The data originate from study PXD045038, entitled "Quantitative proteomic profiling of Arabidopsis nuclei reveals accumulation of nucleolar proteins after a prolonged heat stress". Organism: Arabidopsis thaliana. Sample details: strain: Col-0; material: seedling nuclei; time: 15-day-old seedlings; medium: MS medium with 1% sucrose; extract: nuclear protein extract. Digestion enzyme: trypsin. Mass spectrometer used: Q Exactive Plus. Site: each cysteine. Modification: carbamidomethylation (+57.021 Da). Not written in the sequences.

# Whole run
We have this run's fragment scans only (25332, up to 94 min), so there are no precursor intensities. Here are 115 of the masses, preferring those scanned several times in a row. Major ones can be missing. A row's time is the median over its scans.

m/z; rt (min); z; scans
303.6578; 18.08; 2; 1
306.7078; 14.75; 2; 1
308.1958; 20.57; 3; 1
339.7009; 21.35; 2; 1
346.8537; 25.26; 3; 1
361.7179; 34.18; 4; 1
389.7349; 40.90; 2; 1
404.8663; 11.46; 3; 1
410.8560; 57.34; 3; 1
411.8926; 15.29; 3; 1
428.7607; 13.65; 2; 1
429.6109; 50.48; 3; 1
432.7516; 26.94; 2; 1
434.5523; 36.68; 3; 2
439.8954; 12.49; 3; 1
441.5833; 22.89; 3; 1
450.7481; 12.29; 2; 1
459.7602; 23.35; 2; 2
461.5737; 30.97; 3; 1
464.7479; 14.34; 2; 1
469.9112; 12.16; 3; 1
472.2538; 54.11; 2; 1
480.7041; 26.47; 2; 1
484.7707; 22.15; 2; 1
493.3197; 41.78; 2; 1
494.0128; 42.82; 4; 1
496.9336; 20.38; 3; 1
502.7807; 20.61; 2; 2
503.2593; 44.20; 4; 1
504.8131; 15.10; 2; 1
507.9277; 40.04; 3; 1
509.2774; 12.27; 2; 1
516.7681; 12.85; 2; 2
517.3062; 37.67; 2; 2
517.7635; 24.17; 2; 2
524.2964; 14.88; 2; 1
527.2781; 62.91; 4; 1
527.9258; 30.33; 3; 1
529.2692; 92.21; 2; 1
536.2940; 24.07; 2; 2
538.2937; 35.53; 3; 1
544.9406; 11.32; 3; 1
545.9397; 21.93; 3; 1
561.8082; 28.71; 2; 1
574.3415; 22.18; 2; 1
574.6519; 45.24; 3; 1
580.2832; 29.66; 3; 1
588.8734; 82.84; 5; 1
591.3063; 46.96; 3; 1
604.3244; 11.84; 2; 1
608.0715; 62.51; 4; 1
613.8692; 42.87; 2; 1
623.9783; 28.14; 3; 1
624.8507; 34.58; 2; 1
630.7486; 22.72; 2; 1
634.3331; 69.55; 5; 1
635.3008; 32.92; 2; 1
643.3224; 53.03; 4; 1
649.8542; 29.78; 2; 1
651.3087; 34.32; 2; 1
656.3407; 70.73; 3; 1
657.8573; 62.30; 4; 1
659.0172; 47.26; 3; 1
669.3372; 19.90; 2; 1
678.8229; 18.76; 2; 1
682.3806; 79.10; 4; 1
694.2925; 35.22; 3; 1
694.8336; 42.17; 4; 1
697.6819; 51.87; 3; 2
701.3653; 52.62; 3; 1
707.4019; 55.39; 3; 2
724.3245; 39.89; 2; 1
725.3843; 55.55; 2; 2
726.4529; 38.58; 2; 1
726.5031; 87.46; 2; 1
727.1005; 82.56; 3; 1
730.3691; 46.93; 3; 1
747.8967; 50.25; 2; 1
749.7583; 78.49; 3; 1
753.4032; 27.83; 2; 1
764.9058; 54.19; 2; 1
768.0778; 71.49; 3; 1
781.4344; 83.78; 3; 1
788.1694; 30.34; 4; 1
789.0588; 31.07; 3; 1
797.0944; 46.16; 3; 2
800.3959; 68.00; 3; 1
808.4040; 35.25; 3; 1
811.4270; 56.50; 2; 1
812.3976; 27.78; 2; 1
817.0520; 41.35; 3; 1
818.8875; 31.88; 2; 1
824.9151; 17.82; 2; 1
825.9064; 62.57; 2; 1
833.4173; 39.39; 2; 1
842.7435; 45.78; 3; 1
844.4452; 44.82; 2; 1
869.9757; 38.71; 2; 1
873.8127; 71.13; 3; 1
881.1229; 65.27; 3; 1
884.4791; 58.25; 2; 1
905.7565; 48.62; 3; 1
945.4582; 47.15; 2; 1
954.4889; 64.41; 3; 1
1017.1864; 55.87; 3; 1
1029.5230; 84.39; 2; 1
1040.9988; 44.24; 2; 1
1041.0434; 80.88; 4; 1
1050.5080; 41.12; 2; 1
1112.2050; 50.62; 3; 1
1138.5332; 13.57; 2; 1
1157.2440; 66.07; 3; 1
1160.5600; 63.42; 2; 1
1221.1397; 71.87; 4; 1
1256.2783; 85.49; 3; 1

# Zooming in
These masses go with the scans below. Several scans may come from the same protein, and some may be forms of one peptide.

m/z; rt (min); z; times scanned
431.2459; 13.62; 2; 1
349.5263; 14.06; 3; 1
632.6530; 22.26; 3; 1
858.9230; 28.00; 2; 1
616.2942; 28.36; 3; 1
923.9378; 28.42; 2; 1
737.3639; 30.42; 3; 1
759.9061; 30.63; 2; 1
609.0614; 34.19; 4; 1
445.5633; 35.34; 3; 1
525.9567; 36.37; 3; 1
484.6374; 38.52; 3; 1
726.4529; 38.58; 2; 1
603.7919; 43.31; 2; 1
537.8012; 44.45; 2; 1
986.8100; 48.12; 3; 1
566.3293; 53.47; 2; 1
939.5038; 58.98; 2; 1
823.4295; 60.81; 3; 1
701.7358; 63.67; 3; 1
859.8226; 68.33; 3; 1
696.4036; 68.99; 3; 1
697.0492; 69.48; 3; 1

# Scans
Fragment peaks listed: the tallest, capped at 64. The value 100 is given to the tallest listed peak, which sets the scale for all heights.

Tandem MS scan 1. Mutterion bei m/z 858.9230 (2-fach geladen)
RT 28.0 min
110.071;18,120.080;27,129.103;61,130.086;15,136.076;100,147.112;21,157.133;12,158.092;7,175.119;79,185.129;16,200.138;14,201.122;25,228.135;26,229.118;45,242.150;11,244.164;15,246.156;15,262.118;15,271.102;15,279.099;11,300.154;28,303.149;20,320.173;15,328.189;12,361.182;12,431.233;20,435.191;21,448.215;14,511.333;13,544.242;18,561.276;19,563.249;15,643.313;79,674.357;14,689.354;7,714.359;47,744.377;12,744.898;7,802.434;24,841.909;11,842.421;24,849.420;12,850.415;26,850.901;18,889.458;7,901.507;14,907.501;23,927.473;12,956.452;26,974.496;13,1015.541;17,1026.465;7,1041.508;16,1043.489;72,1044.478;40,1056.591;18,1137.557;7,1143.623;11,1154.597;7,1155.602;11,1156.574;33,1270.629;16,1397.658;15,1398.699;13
Marked peaks:
y1	175.119
y2	246.156
y8	927.473
y9	1041.508
y10	1154.597
y12	1397.658
b2	320.173
b3	435.191
b4	563.249
b8	974.496
b9	1137.557
y1-NH3	158.092
b2-NH3	303.149
p-NH3(2+)	850.415
imm. Y	136.076
Putative peptide: YRDQLNALYNYGAR
How sure: very likely, 95%
Protein: GDSL esterase/lipase At1g29660 (At1g29660, Q9C7N5)
Probably mixed in: IADFNLSNQAPDNAAR, 2+, precursor 858.92. Ions: b2 185.129, b3 300.154, y4 431.233, y6 643.313, y9 956.452, y10 1043.489, y11 1156.574

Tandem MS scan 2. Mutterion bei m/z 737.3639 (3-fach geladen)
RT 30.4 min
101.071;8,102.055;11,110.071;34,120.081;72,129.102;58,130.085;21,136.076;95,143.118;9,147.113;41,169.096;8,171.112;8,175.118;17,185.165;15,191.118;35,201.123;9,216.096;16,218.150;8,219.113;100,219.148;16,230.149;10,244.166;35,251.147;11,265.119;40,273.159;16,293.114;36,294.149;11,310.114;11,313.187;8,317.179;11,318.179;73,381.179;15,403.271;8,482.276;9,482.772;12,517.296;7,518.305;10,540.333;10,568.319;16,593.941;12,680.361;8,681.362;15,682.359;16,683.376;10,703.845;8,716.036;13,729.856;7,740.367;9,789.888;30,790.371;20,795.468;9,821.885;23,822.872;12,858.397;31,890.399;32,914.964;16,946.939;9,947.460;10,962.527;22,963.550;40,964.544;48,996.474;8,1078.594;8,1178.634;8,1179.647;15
Marked peaks:
y1	147.113
y2	294.149
y3	381.179
y14(2+)	821.885
y15(2+)	890.399
y16(2+)	946.939
y17(2+)	996.474
b2	219.113
b3	318.179
b5	568.319
b7	740.367
y1-H2O	129.102
y1-NH3	130.085
y2-CH4SO	230.149
y3-CH4SO	317.179
b9-H2O	947.460
a2	191.118
internal AV-CO	143.118
internal AV	171.112
internal IH	251.147
internal HGD	310.114
imm. Q	101.071
imm. H	110.071
imm. F	120.081
imm. Y	136.076
Putative peptide: FAVIHGDQPRPDVSFYSM(ox)K
How sure: very likely, 90%
Protein: Eukaryotic translation initiation factor 3 subunit B (TIF3B1, Q9C5Z1)

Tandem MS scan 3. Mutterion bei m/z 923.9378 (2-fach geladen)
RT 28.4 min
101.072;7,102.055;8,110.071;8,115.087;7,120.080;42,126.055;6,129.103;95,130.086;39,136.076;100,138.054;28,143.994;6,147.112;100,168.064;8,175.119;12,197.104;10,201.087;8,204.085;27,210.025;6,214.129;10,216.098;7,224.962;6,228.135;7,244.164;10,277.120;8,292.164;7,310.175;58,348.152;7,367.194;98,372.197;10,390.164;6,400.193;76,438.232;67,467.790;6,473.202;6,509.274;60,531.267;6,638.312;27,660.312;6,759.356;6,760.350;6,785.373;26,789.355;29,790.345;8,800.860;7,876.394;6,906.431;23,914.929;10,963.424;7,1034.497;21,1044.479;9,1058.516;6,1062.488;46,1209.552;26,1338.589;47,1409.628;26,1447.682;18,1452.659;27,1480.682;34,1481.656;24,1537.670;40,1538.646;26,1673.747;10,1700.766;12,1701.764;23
Marked peaks:
y1	147.112
y2	310.175
y3	367.194
y4	438.232
y5	509.274
y6	638.312
y7	785.373
y10	1058.516
y13	1447.682
b2	214.129
b4	400.193
b6	660.312
b7	789.355
b8	876.394
b9	963.424
b10	1062.488
b11	1209.552
b12	1338.589
b13	1409.628
b14	1480.682
b15	1537.670
b16	1700.766
y1-H2O	129.103
y1-NH3	130.086
y2-H2O	292.164
b2-NH3	197.104
b9-H2O(2+)	473.202
b10-H2O	1044.479
b15-H2O(2+)	760.350
a4	372.197
p-H2O(2+)	914.929
internal EA	201.087
internal FE	277.120
internal FEA	348.152
internal EPY	390.164
imm. E	102.055
imm. F	120.080
imm. Y	136.076
b16 isotope	1701.764
Putative peptide: GRGEPYESSVFEAAGYK
How sure: near certain, 99%
Protein: TRAF-like family protein (At5g26280, A0A1P8BA53)

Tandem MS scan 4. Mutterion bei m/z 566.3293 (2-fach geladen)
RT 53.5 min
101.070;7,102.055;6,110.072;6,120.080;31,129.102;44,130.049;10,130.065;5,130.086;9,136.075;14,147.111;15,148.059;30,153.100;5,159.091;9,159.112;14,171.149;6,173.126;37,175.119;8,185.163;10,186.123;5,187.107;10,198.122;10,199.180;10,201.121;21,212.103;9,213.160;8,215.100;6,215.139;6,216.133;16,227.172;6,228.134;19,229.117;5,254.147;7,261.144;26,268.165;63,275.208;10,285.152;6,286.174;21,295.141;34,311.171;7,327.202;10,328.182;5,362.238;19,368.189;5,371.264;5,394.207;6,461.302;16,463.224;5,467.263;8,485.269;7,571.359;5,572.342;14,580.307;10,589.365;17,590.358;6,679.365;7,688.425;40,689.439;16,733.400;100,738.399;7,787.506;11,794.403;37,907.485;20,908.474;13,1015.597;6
Marked peaks: none
Putative peptide: not identified

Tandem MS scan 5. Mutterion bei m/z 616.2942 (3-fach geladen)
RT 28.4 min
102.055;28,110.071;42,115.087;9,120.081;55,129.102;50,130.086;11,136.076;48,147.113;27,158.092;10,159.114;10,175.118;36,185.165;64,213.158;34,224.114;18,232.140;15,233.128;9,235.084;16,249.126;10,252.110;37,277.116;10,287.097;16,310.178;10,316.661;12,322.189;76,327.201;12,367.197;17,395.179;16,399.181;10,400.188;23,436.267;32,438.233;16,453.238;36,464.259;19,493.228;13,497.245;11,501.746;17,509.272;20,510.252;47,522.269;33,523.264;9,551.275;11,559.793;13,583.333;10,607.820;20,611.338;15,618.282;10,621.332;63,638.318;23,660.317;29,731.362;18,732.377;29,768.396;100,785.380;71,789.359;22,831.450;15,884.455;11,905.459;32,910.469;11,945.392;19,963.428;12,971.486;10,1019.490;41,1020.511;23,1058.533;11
The same neutral mass as scan 3, at another charge and at about the same time. Recurring here: that scan's y1, y2, y3, y4, y5, y6, y7 and y10.
Marked peaks:
y1	147.113
y2	310.178
y3	367.197
y4	438.233
y5	509.272
y6	638.318
y7	785.380
y8	884.455
y9	971.486
y10	1058.533
b4	400.188
b5	497.245
b5(2+)	249.126
b6	660.317
b7	789.359
b7(2+)	395.179
b9	963.428
y1-H2O	129.102
y1-NH3	130.086
b9-H2O	945.392
imm. E	102.055
imm. F	120.081
imm. Y	136.076
Putative peptide: GRGEPYESSVFEAAGYK
How sure: near certain, 99%
Protein: TRAF-like family protein (At5g26280, A0A1P8BA53)
Probably mixed in: LVNHFVAEFR, 2+, precursor 616.34. Ions: y1 175.118, b2 213.158, y2 322.189, b3 327.201, b4 464.259, y4 522.269, y5 621.332, y7 905.459

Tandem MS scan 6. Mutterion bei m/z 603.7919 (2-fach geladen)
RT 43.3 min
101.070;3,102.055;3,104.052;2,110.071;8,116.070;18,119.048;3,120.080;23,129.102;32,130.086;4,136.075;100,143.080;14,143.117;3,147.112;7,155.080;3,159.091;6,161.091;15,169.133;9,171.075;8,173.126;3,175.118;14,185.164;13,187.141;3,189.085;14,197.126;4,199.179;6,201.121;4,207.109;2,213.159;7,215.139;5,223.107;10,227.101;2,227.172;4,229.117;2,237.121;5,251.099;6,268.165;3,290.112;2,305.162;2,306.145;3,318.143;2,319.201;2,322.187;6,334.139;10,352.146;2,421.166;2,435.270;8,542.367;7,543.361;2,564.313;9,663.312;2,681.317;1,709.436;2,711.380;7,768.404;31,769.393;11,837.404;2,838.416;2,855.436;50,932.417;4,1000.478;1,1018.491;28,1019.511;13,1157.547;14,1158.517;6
Marked peaks:
y1	175.118
y2	322.187
y3	435.270
y4	564.313
y5	711.380
y6	768.404
y7	855.436
y8	1018.491
b2	189.085
b3	352.146
y2-NH3	305.162
y7-NH3	838.416
y8-H2O	1000.478
b2-H2O	171.075
b3-H2O	334.139
b4-H2O	421.166
a2	161.091
imm. E	102.055
imm. F	120.080
imm. Y	136.075
Putative peptide: STYSGFELFR
How sure: near certain, 99%
Protein: Eukaryotic translation initiation factor 3 subunit B (TIF3B1, Q9C5Z1)

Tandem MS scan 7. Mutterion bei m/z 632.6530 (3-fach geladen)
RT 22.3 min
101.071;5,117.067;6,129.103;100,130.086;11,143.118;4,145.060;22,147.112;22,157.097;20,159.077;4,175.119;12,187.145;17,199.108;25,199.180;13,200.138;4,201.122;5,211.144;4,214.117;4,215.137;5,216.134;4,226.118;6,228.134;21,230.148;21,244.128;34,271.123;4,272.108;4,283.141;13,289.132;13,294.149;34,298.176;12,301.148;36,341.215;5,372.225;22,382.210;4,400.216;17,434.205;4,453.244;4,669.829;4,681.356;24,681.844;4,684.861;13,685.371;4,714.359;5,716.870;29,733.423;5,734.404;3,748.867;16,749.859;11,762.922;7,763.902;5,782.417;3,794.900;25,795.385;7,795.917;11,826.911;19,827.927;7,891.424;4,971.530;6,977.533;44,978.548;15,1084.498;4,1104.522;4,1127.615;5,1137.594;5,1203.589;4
Marked peaks: none
Putative peptide: unidentified

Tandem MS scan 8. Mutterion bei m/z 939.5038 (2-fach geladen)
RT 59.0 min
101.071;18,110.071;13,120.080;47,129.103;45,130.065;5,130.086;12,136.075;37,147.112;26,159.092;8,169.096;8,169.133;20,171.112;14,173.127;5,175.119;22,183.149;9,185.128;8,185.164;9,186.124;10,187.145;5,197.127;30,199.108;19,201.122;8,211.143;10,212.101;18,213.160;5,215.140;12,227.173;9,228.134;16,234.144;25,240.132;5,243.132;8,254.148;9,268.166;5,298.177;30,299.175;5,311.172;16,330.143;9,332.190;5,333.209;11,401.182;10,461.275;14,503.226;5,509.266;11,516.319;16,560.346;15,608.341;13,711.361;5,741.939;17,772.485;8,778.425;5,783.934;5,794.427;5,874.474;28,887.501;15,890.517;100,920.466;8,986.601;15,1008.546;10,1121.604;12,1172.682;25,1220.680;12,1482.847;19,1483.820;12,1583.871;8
Marked peaks: none
Putative peptide: no peptide assigned

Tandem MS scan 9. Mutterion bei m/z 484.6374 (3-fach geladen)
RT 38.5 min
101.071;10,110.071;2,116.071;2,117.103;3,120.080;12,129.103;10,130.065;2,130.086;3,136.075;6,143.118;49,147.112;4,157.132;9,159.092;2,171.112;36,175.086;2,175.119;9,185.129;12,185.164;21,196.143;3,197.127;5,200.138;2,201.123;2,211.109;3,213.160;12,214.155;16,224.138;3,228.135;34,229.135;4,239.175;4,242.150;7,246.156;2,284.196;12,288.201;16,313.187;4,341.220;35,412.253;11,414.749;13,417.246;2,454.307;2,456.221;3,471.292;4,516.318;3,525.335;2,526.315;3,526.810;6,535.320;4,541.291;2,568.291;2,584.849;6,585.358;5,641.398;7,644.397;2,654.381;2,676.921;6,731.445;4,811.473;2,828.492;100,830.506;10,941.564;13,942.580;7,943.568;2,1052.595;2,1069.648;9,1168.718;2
Marked peaks:
y1	175.119
y2	288.201
y3	417.246
y4	516.318
y5	644.397
y6	731.445
y7	828.492
y7(2+)	414.749
y8	941.564
y8(2+)	471.292
y9	1069.648
y9(2+)	535.320
y10	1168.718
y10(2+)	584.849
y11(2+)	641.398
y12(2+)	676.921
b2	171.112
b3	284.196
y7-NH3	811.473
y9-NH3	1052.595
y9-H2O(2+)	526.315
y9-NH3(2+)	526.810
a2	143.118
internal AL-CO	157.132
internal AL	185.129
internal LV-CO	185.164
internal VQ-CO	200.138
internal LV	213.160
internal QI-CO	214.155
internal VQ	228.135
internal QI	242.150
internal PSK	313.187
internal LVQ	341.220
internal ALVQ	412.253
internal PSKVEL	654.381
imm. Q	101.071
Putative peptide: VALVQIPSKVELR
How sure: near certain, 99%
Protein: Eukaryotic translation initiation factor 3 subunit B (TIF3B1, Q9C5Z1)

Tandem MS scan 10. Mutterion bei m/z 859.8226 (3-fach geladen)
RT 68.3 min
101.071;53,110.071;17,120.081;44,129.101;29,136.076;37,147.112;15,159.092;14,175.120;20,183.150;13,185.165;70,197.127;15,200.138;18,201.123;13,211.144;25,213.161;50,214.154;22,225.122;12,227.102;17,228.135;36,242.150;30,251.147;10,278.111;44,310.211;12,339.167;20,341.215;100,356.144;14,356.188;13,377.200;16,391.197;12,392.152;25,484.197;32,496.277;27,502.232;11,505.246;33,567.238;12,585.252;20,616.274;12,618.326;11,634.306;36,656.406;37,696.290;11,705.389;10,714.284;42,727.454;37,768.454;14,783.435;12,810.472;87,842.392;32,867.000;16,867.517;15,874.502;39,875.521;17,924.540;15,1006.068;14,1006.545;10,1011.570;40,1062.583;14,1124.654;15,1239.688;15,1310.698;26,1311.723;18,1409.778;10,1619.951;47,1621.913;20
Marked peaks:
y1	175.120
y6	656.406
y7	727.454
y8	874.502
y9	1011.570
y10	1124.654
y11	1239.688
y12	1310.698
y13	1409.778
y13(2+)	705.389
y15	1619.951
y15(2+)	810.472
y16(2+)	867.000
y19(2+)	1062.583
b2	213.161
b3	341.215
a2	185.165
internal IP-CO	183.150
internal VQ-CO	200.138
internal TV	201.123
internal IP	211.144
internal QL-CO	214.154
internal VQ	228.135
internal QL	242.150
internal NY	278.111
internal PLV	310.211
internal LNY	391.197
internal NYN	392.152
internal PLVAD	496.277
imm. Q	101.071
imm. H	110.071
imm. F	120.081
imm. Y	136.076
Putative peptide: LVQLNYNIPLVADIHFAPTVALR
How sure: near certain, 99%
Protein: 4-hydroxy-3-methylbut-2-en-1-yl diphosphate synthase (ferredoxin), chloroplastic (ISPG, F4K0E8)

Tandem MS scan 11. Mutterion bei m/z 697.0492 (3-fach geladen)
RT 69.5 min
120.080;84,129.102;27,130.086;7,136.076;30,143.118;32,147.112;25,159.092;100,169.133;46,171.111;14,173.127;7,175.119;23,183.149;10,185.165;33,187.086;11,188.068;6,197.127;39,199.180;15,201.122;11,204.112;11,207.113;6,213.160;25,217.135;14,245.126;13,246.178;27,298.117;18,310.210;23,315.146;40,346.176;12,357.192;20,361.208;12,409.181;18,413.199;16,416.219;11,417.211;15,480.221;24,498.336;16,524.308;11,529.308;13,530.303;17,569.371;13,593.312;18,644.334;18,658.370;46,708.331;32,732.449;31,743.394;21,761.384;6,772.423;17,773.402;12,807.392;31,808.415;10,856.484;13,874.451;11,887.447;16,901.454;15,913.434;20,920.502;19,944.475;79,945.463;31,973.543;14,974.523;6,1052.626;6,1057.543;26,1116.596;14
Marked peaks:
y1	175.119
y3	409.181
y4	480.221
y5	593.312
y6	708.331
y7	807.392
y8	920.502
y10	1116.596
b2	213.160
b8	874.451
b9	973.543
y5-CH4SO	529.308
y6-CH4SO	644.334
y8-CH4SO	856.484
a2	185.165
internal PVL	310.210
internal PVLVD	524.308
imm. F	120.080
Putative peptide: VILQDFTGVPVLVDLASM(ox)R
How sure: near certain, 99%
Protein: Aconitate hydratase 2, mitochondrial (ACO2, Q94A28)

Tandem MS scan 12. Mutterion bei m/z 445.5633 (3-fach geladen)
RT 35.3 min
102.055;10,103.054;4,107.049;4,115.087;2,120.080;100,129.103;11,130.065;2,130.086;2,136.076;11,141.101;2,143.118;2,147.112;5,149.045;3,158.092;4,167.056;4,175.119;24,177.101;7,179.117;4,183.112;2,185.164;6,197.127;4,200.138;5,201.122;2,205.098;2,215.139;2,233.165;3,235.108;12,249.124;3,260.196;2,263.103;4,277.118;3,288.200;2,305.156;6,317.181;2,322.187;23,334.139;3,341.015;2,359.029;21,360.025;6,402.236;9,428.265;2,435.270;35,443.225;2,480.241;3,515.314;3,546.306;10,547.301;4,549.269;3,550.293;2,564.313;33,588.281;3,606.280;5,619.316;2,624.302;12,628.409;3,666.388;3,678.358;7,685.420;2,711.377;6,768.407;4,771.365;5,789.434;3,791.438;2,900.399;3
Compared with scan 6, this peptide measures about 128.10 Da heavier. Recurring here: that scan's y1, y2, y3, y4, y5 and y6. Moved by the same mass: scan 6's b2 to 317.181 (b3 here), b3 to 480.241 (b4 here).
Marked peaks:
y1	175.119
y2	322.187
y3	435.270
y4	564.313
y5	711.377
y6	768.407
b3	317.181
b4	480.241
b6	624.302
b7	771.365
b8	900.399
y1-NH3	158.092
y2-NH3	305.156
y4-H2O	546.306
b5-H2O	549.269
b6-H2O	606.280
internal GF-CO	177.101
internal GF	205.098
internal FE-CO	249.124
internal FE	277.118
internal GFE	334.139
imm. E	102.055
imm. F	120.080
imm. Y	136.076
Putative peptide: KSTYSGFELFR
How sure: near certain, 99%
Protein: Eukaryotic translation initiation factor 3 subunit B (TIF3B1, Q9C5Z1)

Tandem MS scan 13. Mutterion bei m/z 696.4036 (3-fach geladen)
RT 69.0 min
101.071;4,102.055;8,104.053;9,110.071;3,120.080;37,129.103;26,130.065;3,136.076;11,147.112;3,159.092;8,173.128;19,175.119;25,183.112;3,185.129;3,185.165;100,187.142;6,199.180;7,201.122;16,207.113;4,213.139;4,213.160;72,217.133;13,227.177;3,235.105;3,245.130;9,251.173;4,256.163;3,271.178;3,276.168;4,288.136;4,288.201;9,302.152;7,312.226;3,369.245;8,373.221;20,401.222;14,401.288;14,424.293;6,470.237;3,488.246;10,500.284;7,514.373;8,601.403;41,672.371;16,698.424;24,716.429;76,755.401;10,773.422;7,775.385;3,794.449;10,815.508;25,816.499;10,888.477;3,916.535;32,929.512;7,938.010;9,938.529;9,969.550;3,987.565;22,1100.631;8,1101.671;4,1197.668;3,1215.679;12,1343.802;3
Marked peaks:
y1	175.119
y2	288.201
y3	401.288
y4	514.373
y5	601.403
y6	716.429
y7	815.508
y8	916.535
y9	987.565
y11	1215.679
y12	1343.802
y14(2+)	794.449
y16(2+)	888.477
y17(2+)	938.010
b2	213.160
b3	312.226
b4	369.245
b5	500.284
b10	1100.631
y2-NH3	271.178
y6-H2O	698.424
y9-H2O	969.550
y11-H2O	1197.668
y17-NH3(2+)	929.512
a2	185.165
internal TV-CO	173.128
internal TV-H2O	183.112
internal LA	185.129
internal TV	201.122
internal VVG	256.163
internal FK	276.168
internal VGM	288.136
internal PFK	373.221
internal PFKD	488.246
internal PFKDLA	672.371
imm. M	104.053
imm. F	120.080
Putative peptide: LVVGMPFKDLATVDSILLR
How sure: near certain, 99%
Protein: 4-hydroxy-3-methylbut-2-en-1-yl diphosphate synthase (ferredoxin), chloroplastic (ISPG, F4K0E8)

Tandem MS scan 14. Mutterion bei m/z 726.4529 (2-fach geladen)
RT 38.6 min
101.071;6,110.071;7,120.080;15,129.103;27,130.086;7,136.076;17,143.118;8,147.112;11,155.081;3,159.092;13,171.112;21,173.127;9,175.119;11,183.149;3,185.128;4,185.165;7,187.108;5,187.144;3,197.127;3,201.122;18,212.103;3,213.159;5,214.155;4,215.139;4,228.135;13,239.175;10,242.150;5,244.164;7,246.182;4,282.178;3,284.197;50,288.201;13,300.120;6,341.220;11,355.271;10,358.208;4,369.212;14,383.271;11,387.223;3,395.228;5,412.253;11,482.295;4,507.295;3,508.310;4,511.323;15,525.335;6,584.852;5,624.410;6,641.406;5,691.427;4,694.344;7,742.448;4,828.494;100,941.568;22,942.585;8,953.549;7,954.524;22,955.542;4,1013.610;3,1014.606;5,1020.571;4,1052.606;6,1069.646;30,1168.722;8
Same neutral mass as scan 9, at another charge and at about the same time. The peaks in common include scan 9's y1, y2, y7, y8, y9, y10, y10(2+) and y11(2+).
Marked peaks:
y1	175.119
y2	288.201
y7	828.494
y8	941.568
y9	1069.646
y10	1168.722
y10(2+)	584.852
y11(2+)	641.406
b2	171.112
b3	284.197
b4	383.271
b5	511.323
b6	624.410
y9-NH3	1052.606
a2	143.118
a4	355.271
internal AL	185.128
internal LV-CO	185.165
internal LV	213.159
internal QI-CO	214.155
internal VQ	228.135
internal QI	242.150
internal LVQ	341.220
internal ALVQ	412.253
imm. Q	101.071
Putative peptide: VALVQIPSKVELR
How sure: near certain, 99%
Protein: Eukaryotic translation initiation factor 3 subunit B (TIF3B1, Q9C5Z1)

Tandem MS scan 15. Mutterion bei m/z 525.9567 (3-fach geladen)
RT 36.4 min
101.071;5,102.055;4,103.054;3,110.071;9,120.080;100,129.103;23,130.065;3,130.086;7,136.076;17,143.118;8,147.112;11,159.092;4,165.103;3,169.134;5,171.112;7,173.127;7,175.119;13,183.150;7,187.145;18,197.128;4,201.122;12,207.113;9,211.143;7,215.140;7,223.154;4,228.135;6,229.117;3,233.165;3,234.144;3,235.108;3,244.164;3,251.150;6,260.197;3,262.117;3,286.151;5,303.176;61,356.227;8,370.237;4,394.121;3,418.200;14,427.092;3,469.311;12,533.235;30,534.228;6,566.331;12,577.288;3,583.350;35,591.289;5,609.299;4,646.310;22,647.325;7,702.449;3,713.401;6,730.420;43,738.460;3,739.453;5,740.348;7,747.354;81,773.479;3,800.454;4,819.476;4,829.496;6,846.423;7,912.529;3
Marked peaks:
y1	175.119
y2	303.176
y3	418.200
y4	533.235
y5	646.310
y6	747.354
y7	846.423
b4	356.227
b5	469.311
b6	583.350
b7	730.420
b8	829.496
y2-NH3	286.151
b6-NH3	566.331
b7-NH3	713.401
b9-H2O	912.529
internal VA-CO	143.118
internal VA	171.112
internal VT-CO	173.127
internal TL-CO	187.145
internal TL-H2O	197.128
internal VT	201.122
internal TL	215.140
internal IN	228.135
internal LD	229.117
internal NF	262.117
imm. Q	101.071
imm. F	120.080
Putative peptide: KGVAINFVTLDDQR
How sure: near certain, 99%
Protein: Eukaryotic initiation factor 4A-2 (TIF4A-2, P41377)

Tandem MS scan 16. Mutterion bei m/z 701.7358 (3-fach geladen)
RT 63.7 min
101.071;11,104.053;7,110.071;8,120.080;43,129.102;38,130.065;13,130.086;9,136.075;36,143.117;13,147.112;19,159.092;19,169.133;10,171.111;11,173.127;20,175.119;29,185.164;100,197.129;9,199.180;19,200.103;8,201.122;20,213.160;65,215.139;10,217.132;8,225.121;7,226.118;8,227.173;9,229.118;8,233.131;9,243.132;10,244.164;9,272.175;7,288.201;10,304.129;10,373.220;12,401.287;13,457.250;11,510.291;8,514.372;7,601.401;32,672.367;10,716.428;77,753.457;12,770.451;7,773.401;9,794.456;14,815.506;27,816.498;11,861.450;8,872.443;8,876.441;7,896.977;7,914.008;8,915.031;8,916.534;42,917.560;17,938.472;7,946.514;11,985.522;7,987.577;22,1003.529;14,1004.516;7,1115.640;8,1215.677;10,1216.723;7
Relative to scan 13, this peptide measures about 16.00 Da heavier. The peaks in common include that scan's y4, y5, y6, y7, y8, y9, y11 and y14(2+).
Marked peaks:
y1	175.119
y2	288.201
y3	401.287
y4	514.372
y5	601.401
y6	716.428
y7	815.506
y8	916.534
y9	987.577
y11	1215.677
y14(2+)	794.456
b2	213.160
b9	1003.529
b9-H2O	985.522
a2	185.164
internal TV-CO	173.127
internal IL-CO	199.180
internal TV	201.122
internal IL	227.173
internal DL	229.118
internal PFK	373.220
internal PFKDLA	672.367
imm. M	104.053
imm. F	120.080
Putative peptide: LVVGM(ox)PFKDLATVDSILLR
How sure: near certain, 99%
Protein: 4-hydroxy-3-methylbut-2-en-1-yl diphosphate synthase (ferredoxin), chloroplastic (ISPG, F4K0E8)

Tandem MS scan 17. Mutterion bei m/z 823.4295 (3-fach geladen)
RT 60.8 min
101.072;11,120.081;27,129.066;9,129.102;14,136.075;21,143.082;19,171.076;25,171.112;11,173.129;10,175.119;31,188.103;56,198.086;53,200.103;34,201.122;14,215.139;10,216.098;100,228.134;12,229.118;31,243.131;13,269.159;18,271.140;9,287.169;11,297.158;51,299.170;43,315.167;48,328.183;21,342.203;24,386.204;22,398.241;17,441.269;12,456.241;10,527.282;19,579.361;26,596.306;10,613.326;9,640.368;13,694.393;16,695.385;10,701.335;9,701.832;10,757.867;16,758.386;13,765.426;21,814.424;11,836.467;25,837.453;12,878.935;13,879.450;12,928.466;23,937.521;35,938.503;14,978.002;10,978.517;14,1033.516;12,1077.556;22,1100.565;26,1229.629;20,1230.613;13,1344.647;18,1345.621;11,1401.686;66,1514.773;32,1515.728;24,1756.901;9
Marked peaks:
y1	175.119
y4	579.361
y5	694.393
y6	765.426
y7	836.467
y8	937.521
y9	1100.565
y10	1229.629
y11	1344.647
y12	1401.686
y12(2+)	701.335
y13	1514.773
y13(2+)	757.867
y14(2+)	814.424
y15	1756.901
y15(2+)	878.935
y16(2+)	928.466
y17(2+)	978.002
y19(2+)	1077.556
b2	216.098
b3	315.167
b4	386.204
b6	613.326
y18-NH3(2+)	1033.516
b2-H2O	198.086
b3-H2O	297.158
b6-NH3	596.306
b7-NH3	695.385
a2	188.103
a3	287.169
internal AA	143.082
internal VA	171.112
internal TV-CO	173.129
internal AQ	200.103
internal TV	201.122
internal QV	228.134
internal VE	229.118
internal VAQ	299.170
internal VEI	342.203
internal VAQV	398.241
internal VVEI	441.269
imm. Q	101.072
imm. Y	136.075
y12(2+) isotope	701.832
Putative peptide: NTVAQVVEILGDEYTAADYLKR
How sure: near certain, 99%
Protein: GDSL esterase/lipase At1g29660 (At1g29660, Q9C7N5)

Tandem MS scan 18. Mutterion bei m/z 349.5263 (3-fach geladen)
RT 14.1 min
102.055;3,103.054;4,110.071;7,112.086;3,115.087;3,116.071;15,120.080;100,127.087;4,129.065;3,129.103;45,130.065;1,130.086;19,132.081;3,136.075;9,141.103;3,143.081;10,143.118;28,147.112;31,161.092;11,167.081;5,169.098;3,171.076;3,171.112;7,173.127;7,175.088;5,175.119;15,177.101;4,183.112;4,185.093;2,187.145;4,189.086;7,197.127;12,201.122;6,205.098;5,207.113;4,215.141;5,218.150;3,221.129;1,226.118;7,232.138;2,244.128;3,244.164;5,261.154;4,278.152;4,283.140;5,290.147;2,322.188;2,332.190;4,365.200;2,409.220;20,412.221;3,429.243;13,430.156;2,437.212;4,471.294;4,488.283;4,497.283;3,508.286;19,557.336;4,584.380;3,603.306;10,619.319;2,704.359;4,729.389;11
Marked peaks:
y1	147.112
y2	261.154
y3	332.190
y4	429.243
y5	557.336
y7	729.389
y7(2+)	365.200
b2	205.098
y1-H2O	129.103
y1-NH3	130.086
y2-NH3	244.128
y4-NH3	412.221
a2	177.101
internal PAN	283.140
imm. F	120.080
Putative peptide: FGLGDKPANK
How sure: near certain, 99%
Protein: Soluble inorganic pyrophosphatase 6, chloroplastic (PPA6, Q9LXC9)

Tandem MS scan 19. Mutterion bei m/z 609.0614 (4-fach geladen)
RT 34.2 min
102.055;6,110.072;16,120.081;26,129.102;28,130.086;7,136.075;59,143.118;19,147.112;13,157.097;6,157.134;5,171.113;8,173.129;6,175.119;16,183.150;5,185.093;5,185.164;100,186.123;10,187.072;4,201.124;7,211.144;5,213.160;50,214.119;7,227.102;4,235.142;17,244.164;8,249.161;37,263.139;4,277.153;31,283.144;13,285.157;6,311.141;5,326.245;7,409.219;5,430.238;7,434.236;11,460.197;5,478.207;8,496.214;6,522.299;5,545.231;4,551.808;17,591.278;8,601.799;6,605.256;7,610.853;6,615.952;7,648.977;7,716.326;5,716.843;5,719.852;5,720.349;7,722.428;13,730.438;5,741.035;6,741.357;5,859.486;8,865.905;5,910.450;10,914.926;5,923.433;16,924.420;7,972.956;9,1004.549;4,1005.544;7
Marked peaks:
y1	175.119
y3	409.219
y4	522.299
y6	722.428
y7	859.486
y7(2+)	430.238
y11(2+)	601.799
y13(2+)	716.326
y16(2+)	865.905
y17(2+)	923.433
y17(3+)	615.952
y18(2+)	972.956
y18(3+)	648.977
y20(3+)	741.035
b2	213.160
b3	326.245
y17-NH3(2+)	914.926
a2	185.164
internal IS-CO	173.129
internal IS	201.124
internal YV-CO	235.142
internal LY-CO	249.161
internal YV	263.139
internal LY	277.153
imm. H	110.072
imm. Y	136.075
Putative peptide: LVLYVN(deam)GNKNDGGNDHISLYAR
How sure: very likely, 90%
Protein: TRAF-like family protein (At5g26280, A0A1P8BA53)

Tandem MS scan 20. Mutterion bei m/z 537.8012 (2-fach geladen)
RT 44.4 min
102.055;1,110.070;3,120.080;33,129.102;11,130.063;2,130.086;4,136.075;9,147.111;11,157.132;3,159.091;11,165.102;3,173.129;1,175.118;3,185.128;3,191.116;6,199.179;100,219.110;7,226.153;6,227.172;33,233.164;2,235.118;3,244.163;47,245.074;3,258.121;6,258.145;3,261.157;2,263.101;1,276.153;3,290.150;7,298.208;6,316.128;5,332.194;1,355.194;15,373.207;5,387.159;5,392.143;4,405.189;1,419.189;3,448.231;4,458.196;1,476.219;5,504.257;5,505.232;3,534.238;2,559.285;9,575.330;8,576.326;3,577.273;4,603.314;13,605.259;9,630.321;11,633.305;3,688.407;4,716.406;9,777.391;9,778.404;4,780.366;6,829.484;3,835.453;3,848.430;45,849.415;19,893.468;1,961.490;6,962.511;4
Marked peaks:
y1	147.111
y2	244.163
y3	373.207
y4	559.285
y5	630.321
y6	777.391
y7	848.430
y8	961.490
b2	227.172
b3	298.208
y1-H2O	129.102
y1-NH3	130.086
y2-H2O	226.153
y3-H2O	355.194
a2	199.179
internal IA-CO	157.132
internal IA	185.128
internal AF-CO	191.116
internal AF	219.110
internal AW	258.121
internal AFA	290.150
internal WE	316.128
internal IAF	332.194
internal FAW	405.189
imm. E	102.055
imm. F	120.080
imm. W	159.091
Putative peptide: IIAFAWEPK
How sure: near certain, 99%
Protein: Eukaryotic translation initiation factor 3 subunit B (TIF3B1, Q9C5Z1)

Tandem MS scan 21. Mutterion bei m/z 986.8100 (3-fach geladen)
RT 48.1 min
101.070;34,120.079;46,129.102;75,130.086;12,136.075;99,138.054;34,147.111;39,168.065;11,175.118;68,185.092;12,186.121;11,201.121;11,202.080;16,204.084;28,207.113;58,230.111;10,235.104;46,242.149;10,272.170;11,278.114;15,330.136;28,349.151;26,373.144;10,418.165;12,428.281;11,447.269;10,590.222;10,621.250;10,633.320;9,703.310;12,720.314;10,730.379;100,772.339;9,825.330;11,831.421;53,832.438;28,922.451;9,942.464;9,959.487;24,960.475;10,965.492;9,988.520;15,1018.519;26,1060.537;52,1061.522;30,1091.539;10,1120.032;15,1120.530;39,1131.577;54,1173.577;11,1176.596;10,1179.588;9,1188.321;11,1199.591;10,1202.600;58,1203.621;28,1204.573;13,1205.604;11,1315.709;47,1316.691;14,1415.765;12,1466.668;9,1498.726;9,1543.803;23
Marked peaks:
y1	175.118
y4	447.269
y6	633.320
y7	730.379
y8	831.421
y9	959.487
y10	1060.537
y11	1131.577
y12	1202.600
y13	1315.709
y15	1543.803
y21(2+)	1091.539
y22(2+)	1120.032
y23(2+)	1176.596
b2	235.104
b3	349.151
y9-NH3	942.464
b4-H2O	418.165
b6-NH3	590.222
b7-NH3	703.310
a2	207.113
internal NS	202.080
internal TQ	230.111
internal YN	278.114
internal NSNG	373.144
imm. Q	101.070
imm. F	120.079
imm. Y	136.075
y22(2+) isotope	1120.530
Putative peptide: AYNSNGLGFGDGYVEVLAATQTPGESGKR
How sure: near certain, 99%
Protein: Glucose-1-phosphate adenylyltransferase large subunit 1, chloroplastic (ADG2, P55229)

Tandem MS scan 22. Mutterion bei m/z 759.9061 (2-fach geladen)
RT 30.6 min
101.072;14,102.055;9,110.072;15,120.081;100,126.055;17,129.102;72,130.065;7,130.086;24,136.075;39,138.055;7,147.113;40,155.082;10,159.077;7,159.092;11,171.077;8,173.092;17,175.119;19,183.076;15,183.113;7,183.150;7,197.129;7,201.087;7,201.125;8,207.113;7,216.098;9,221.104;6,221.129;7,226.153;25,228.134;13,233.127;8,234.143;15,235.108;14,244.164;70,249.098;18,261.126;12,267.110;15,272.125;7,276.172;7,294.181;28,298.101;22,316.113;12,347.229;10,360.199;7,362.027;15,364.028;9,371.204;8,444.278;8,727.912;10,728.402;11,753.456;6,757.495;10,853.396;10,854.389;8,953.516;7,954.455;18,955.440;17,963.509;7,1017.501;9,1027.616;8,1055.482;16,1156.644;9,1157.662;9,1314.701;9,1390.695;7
Marked peaks:
y1	147.113
y2	294.181
y9	1017.501
y12	1390.695
b2	226.153
b9	963.509
y1-H2O	129.102
y1-NH3	130.086
b3-H2O	371.204
imm. F	120.081
imm. Y	136.075
Putative peptide: KPYIASM(ox)GVYVFK
How sure: near certain, 99%
Protein: Glucose-1-phosphate adenylyltransferase large subunit 1, chloroplastic (ADG2, P55229)

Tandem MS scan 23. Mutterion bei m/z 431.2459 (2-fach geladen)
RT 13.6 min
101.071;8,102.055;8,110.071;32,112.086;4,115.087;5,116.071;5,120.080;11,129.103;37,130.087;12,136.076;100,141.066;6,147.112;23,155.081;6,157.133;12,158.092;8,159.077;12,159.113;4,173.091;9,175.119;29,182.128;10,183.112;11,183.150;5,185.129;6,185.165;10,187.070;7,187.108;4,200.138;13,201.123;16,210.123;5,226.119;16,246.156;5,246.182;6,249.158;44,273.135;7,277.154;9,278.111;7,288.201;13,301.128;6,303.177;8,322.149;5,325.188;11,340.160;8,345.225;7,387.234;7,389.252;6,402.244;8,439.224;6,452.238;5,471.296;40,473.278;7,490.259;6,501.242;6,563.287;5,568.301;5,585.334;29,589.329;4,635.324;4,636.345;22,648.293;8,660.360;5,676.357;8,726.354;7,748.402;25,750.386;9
Marked peaks:
y1	147.112
y2	246.182
y4	471.296
y5	585.334
y6	748.402
b2	277.154
y1-H2O	129.103
y1-NH3	130.087
y5-NH3	568.301
a2	249.158
internal PQV	325.188
internal NPQ	340.160
imm. Q	101.071
imm. Y	136.076
Putative peptide: IYNPQVK
How sure: near certain, 98%
Protein: Soluble inorganic pyrophosphatase 6, chloroplastic (PPA6, Q9LXC9)

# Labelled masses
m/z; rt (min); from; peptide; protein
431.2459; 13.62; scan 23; IYNPQVK; PPA6
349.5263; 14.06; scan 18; FGLGDKPANK; PPA6
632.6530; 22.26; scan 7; unlabelled; -
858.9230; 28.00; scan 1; YRDQLNALYNYGAR; At1g29660
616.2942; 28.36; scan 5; GRGEPYESSVFEAAGYK; TRAF-like family protein (A0A1P8BA53)
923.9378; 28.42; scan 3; GRGEPYESSVFEAAGYK; TRAF-like family protein (A0A1P8BA53)
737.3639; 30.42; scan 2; FAVIHGDQPRPDVSFYSM(ox)K; TIF3B1
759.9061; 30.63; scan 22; KPYIASM(ox)GVYVFK; ADG2
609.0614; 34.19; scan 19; LVLYVN(deam)GNKNDGGNDHISLYAR; TRAF-like family protein (A0A1P8BA53)
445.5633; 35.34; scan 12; KSTYSGFELFR; TIF3B1
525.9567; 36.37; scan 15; KGVAINFVTLDDQR; TIF4A-2
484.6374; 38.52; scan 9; VALVQIPSKVELR; TIF3B1
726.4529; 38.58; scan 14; VALVQIPSKVELR; TIF3B1
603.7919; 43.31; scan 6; STYSGFELFR; TIF3B1
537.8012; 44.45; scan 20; IIAFAWEPK; TIF3B1
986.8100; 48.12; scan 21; AYNSNGLGFGDGYVEVLAATQTPGESGKR; ADG2
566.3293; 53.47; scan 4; unlabelled; -
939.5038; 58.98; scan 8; unlabelled; -
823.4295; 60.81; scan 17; NTVAQVVEILGDEYTAADYLKR; At1g29660
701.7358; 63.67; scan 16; LVVGM(ox)PFKDLATVDSILLR; ISPG
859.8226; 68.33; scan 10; LVQLNYNIPLVADIHFAPTVALR; ISPG
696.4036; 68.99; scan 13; LVVGMPFKDLATVDSILLR; ISPG
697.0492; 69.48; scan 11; VILQDFTGVPVLVDLASM(ox)R; ACO2

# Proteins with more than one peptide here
- Scans 1 and 17: 2 peptides of GDSL esterase/lipase At1g29660 (At1g29660, Q9C7N5). These scans cover residues 138-159 and 200-213 of its 364 residues.
- Scans 2, 6, 9, 12, 14 and 20: 5 peptides of Eukaryotic translation initiation factor 3 subunit B (TIF3B1, Q9C5Z1). These scans cover residues 388-400, 433-443, 463-471 and 475-493 of its 712 residues.
- Scans 3, 5 and 19: 2 peptides of TRAF-like family protein (At5g26280, A0A1P8BA53). These scans cover residues 93-109 and 112-133 of its 369 residues.
- Scans 10, 13 and 16: 2 peptides of 4-hydroxy-3-methylbut-2-en-1-yl diphosphate synthase (ferredoxin), chloroplastic (ISPG, F4K0E8). These scans cover residues 154-176 and 437-455 of its 741 residues.
- Scans 18 and 23: 2 peptides of Soluble inorganic pyrophosphatase 6, chloroplastic (PPA6, Q9LXC9). These scans cover residues 60-66 and 261-270 of its 300 residues.
- Scans 21 and 22: 2 peptides of Glucose-1-phosphate adenylyltransferase large subunit 1, chloroplastic (ADG2, P55229). These scans cover residues 157-185 and 297-309 of its 522 residues.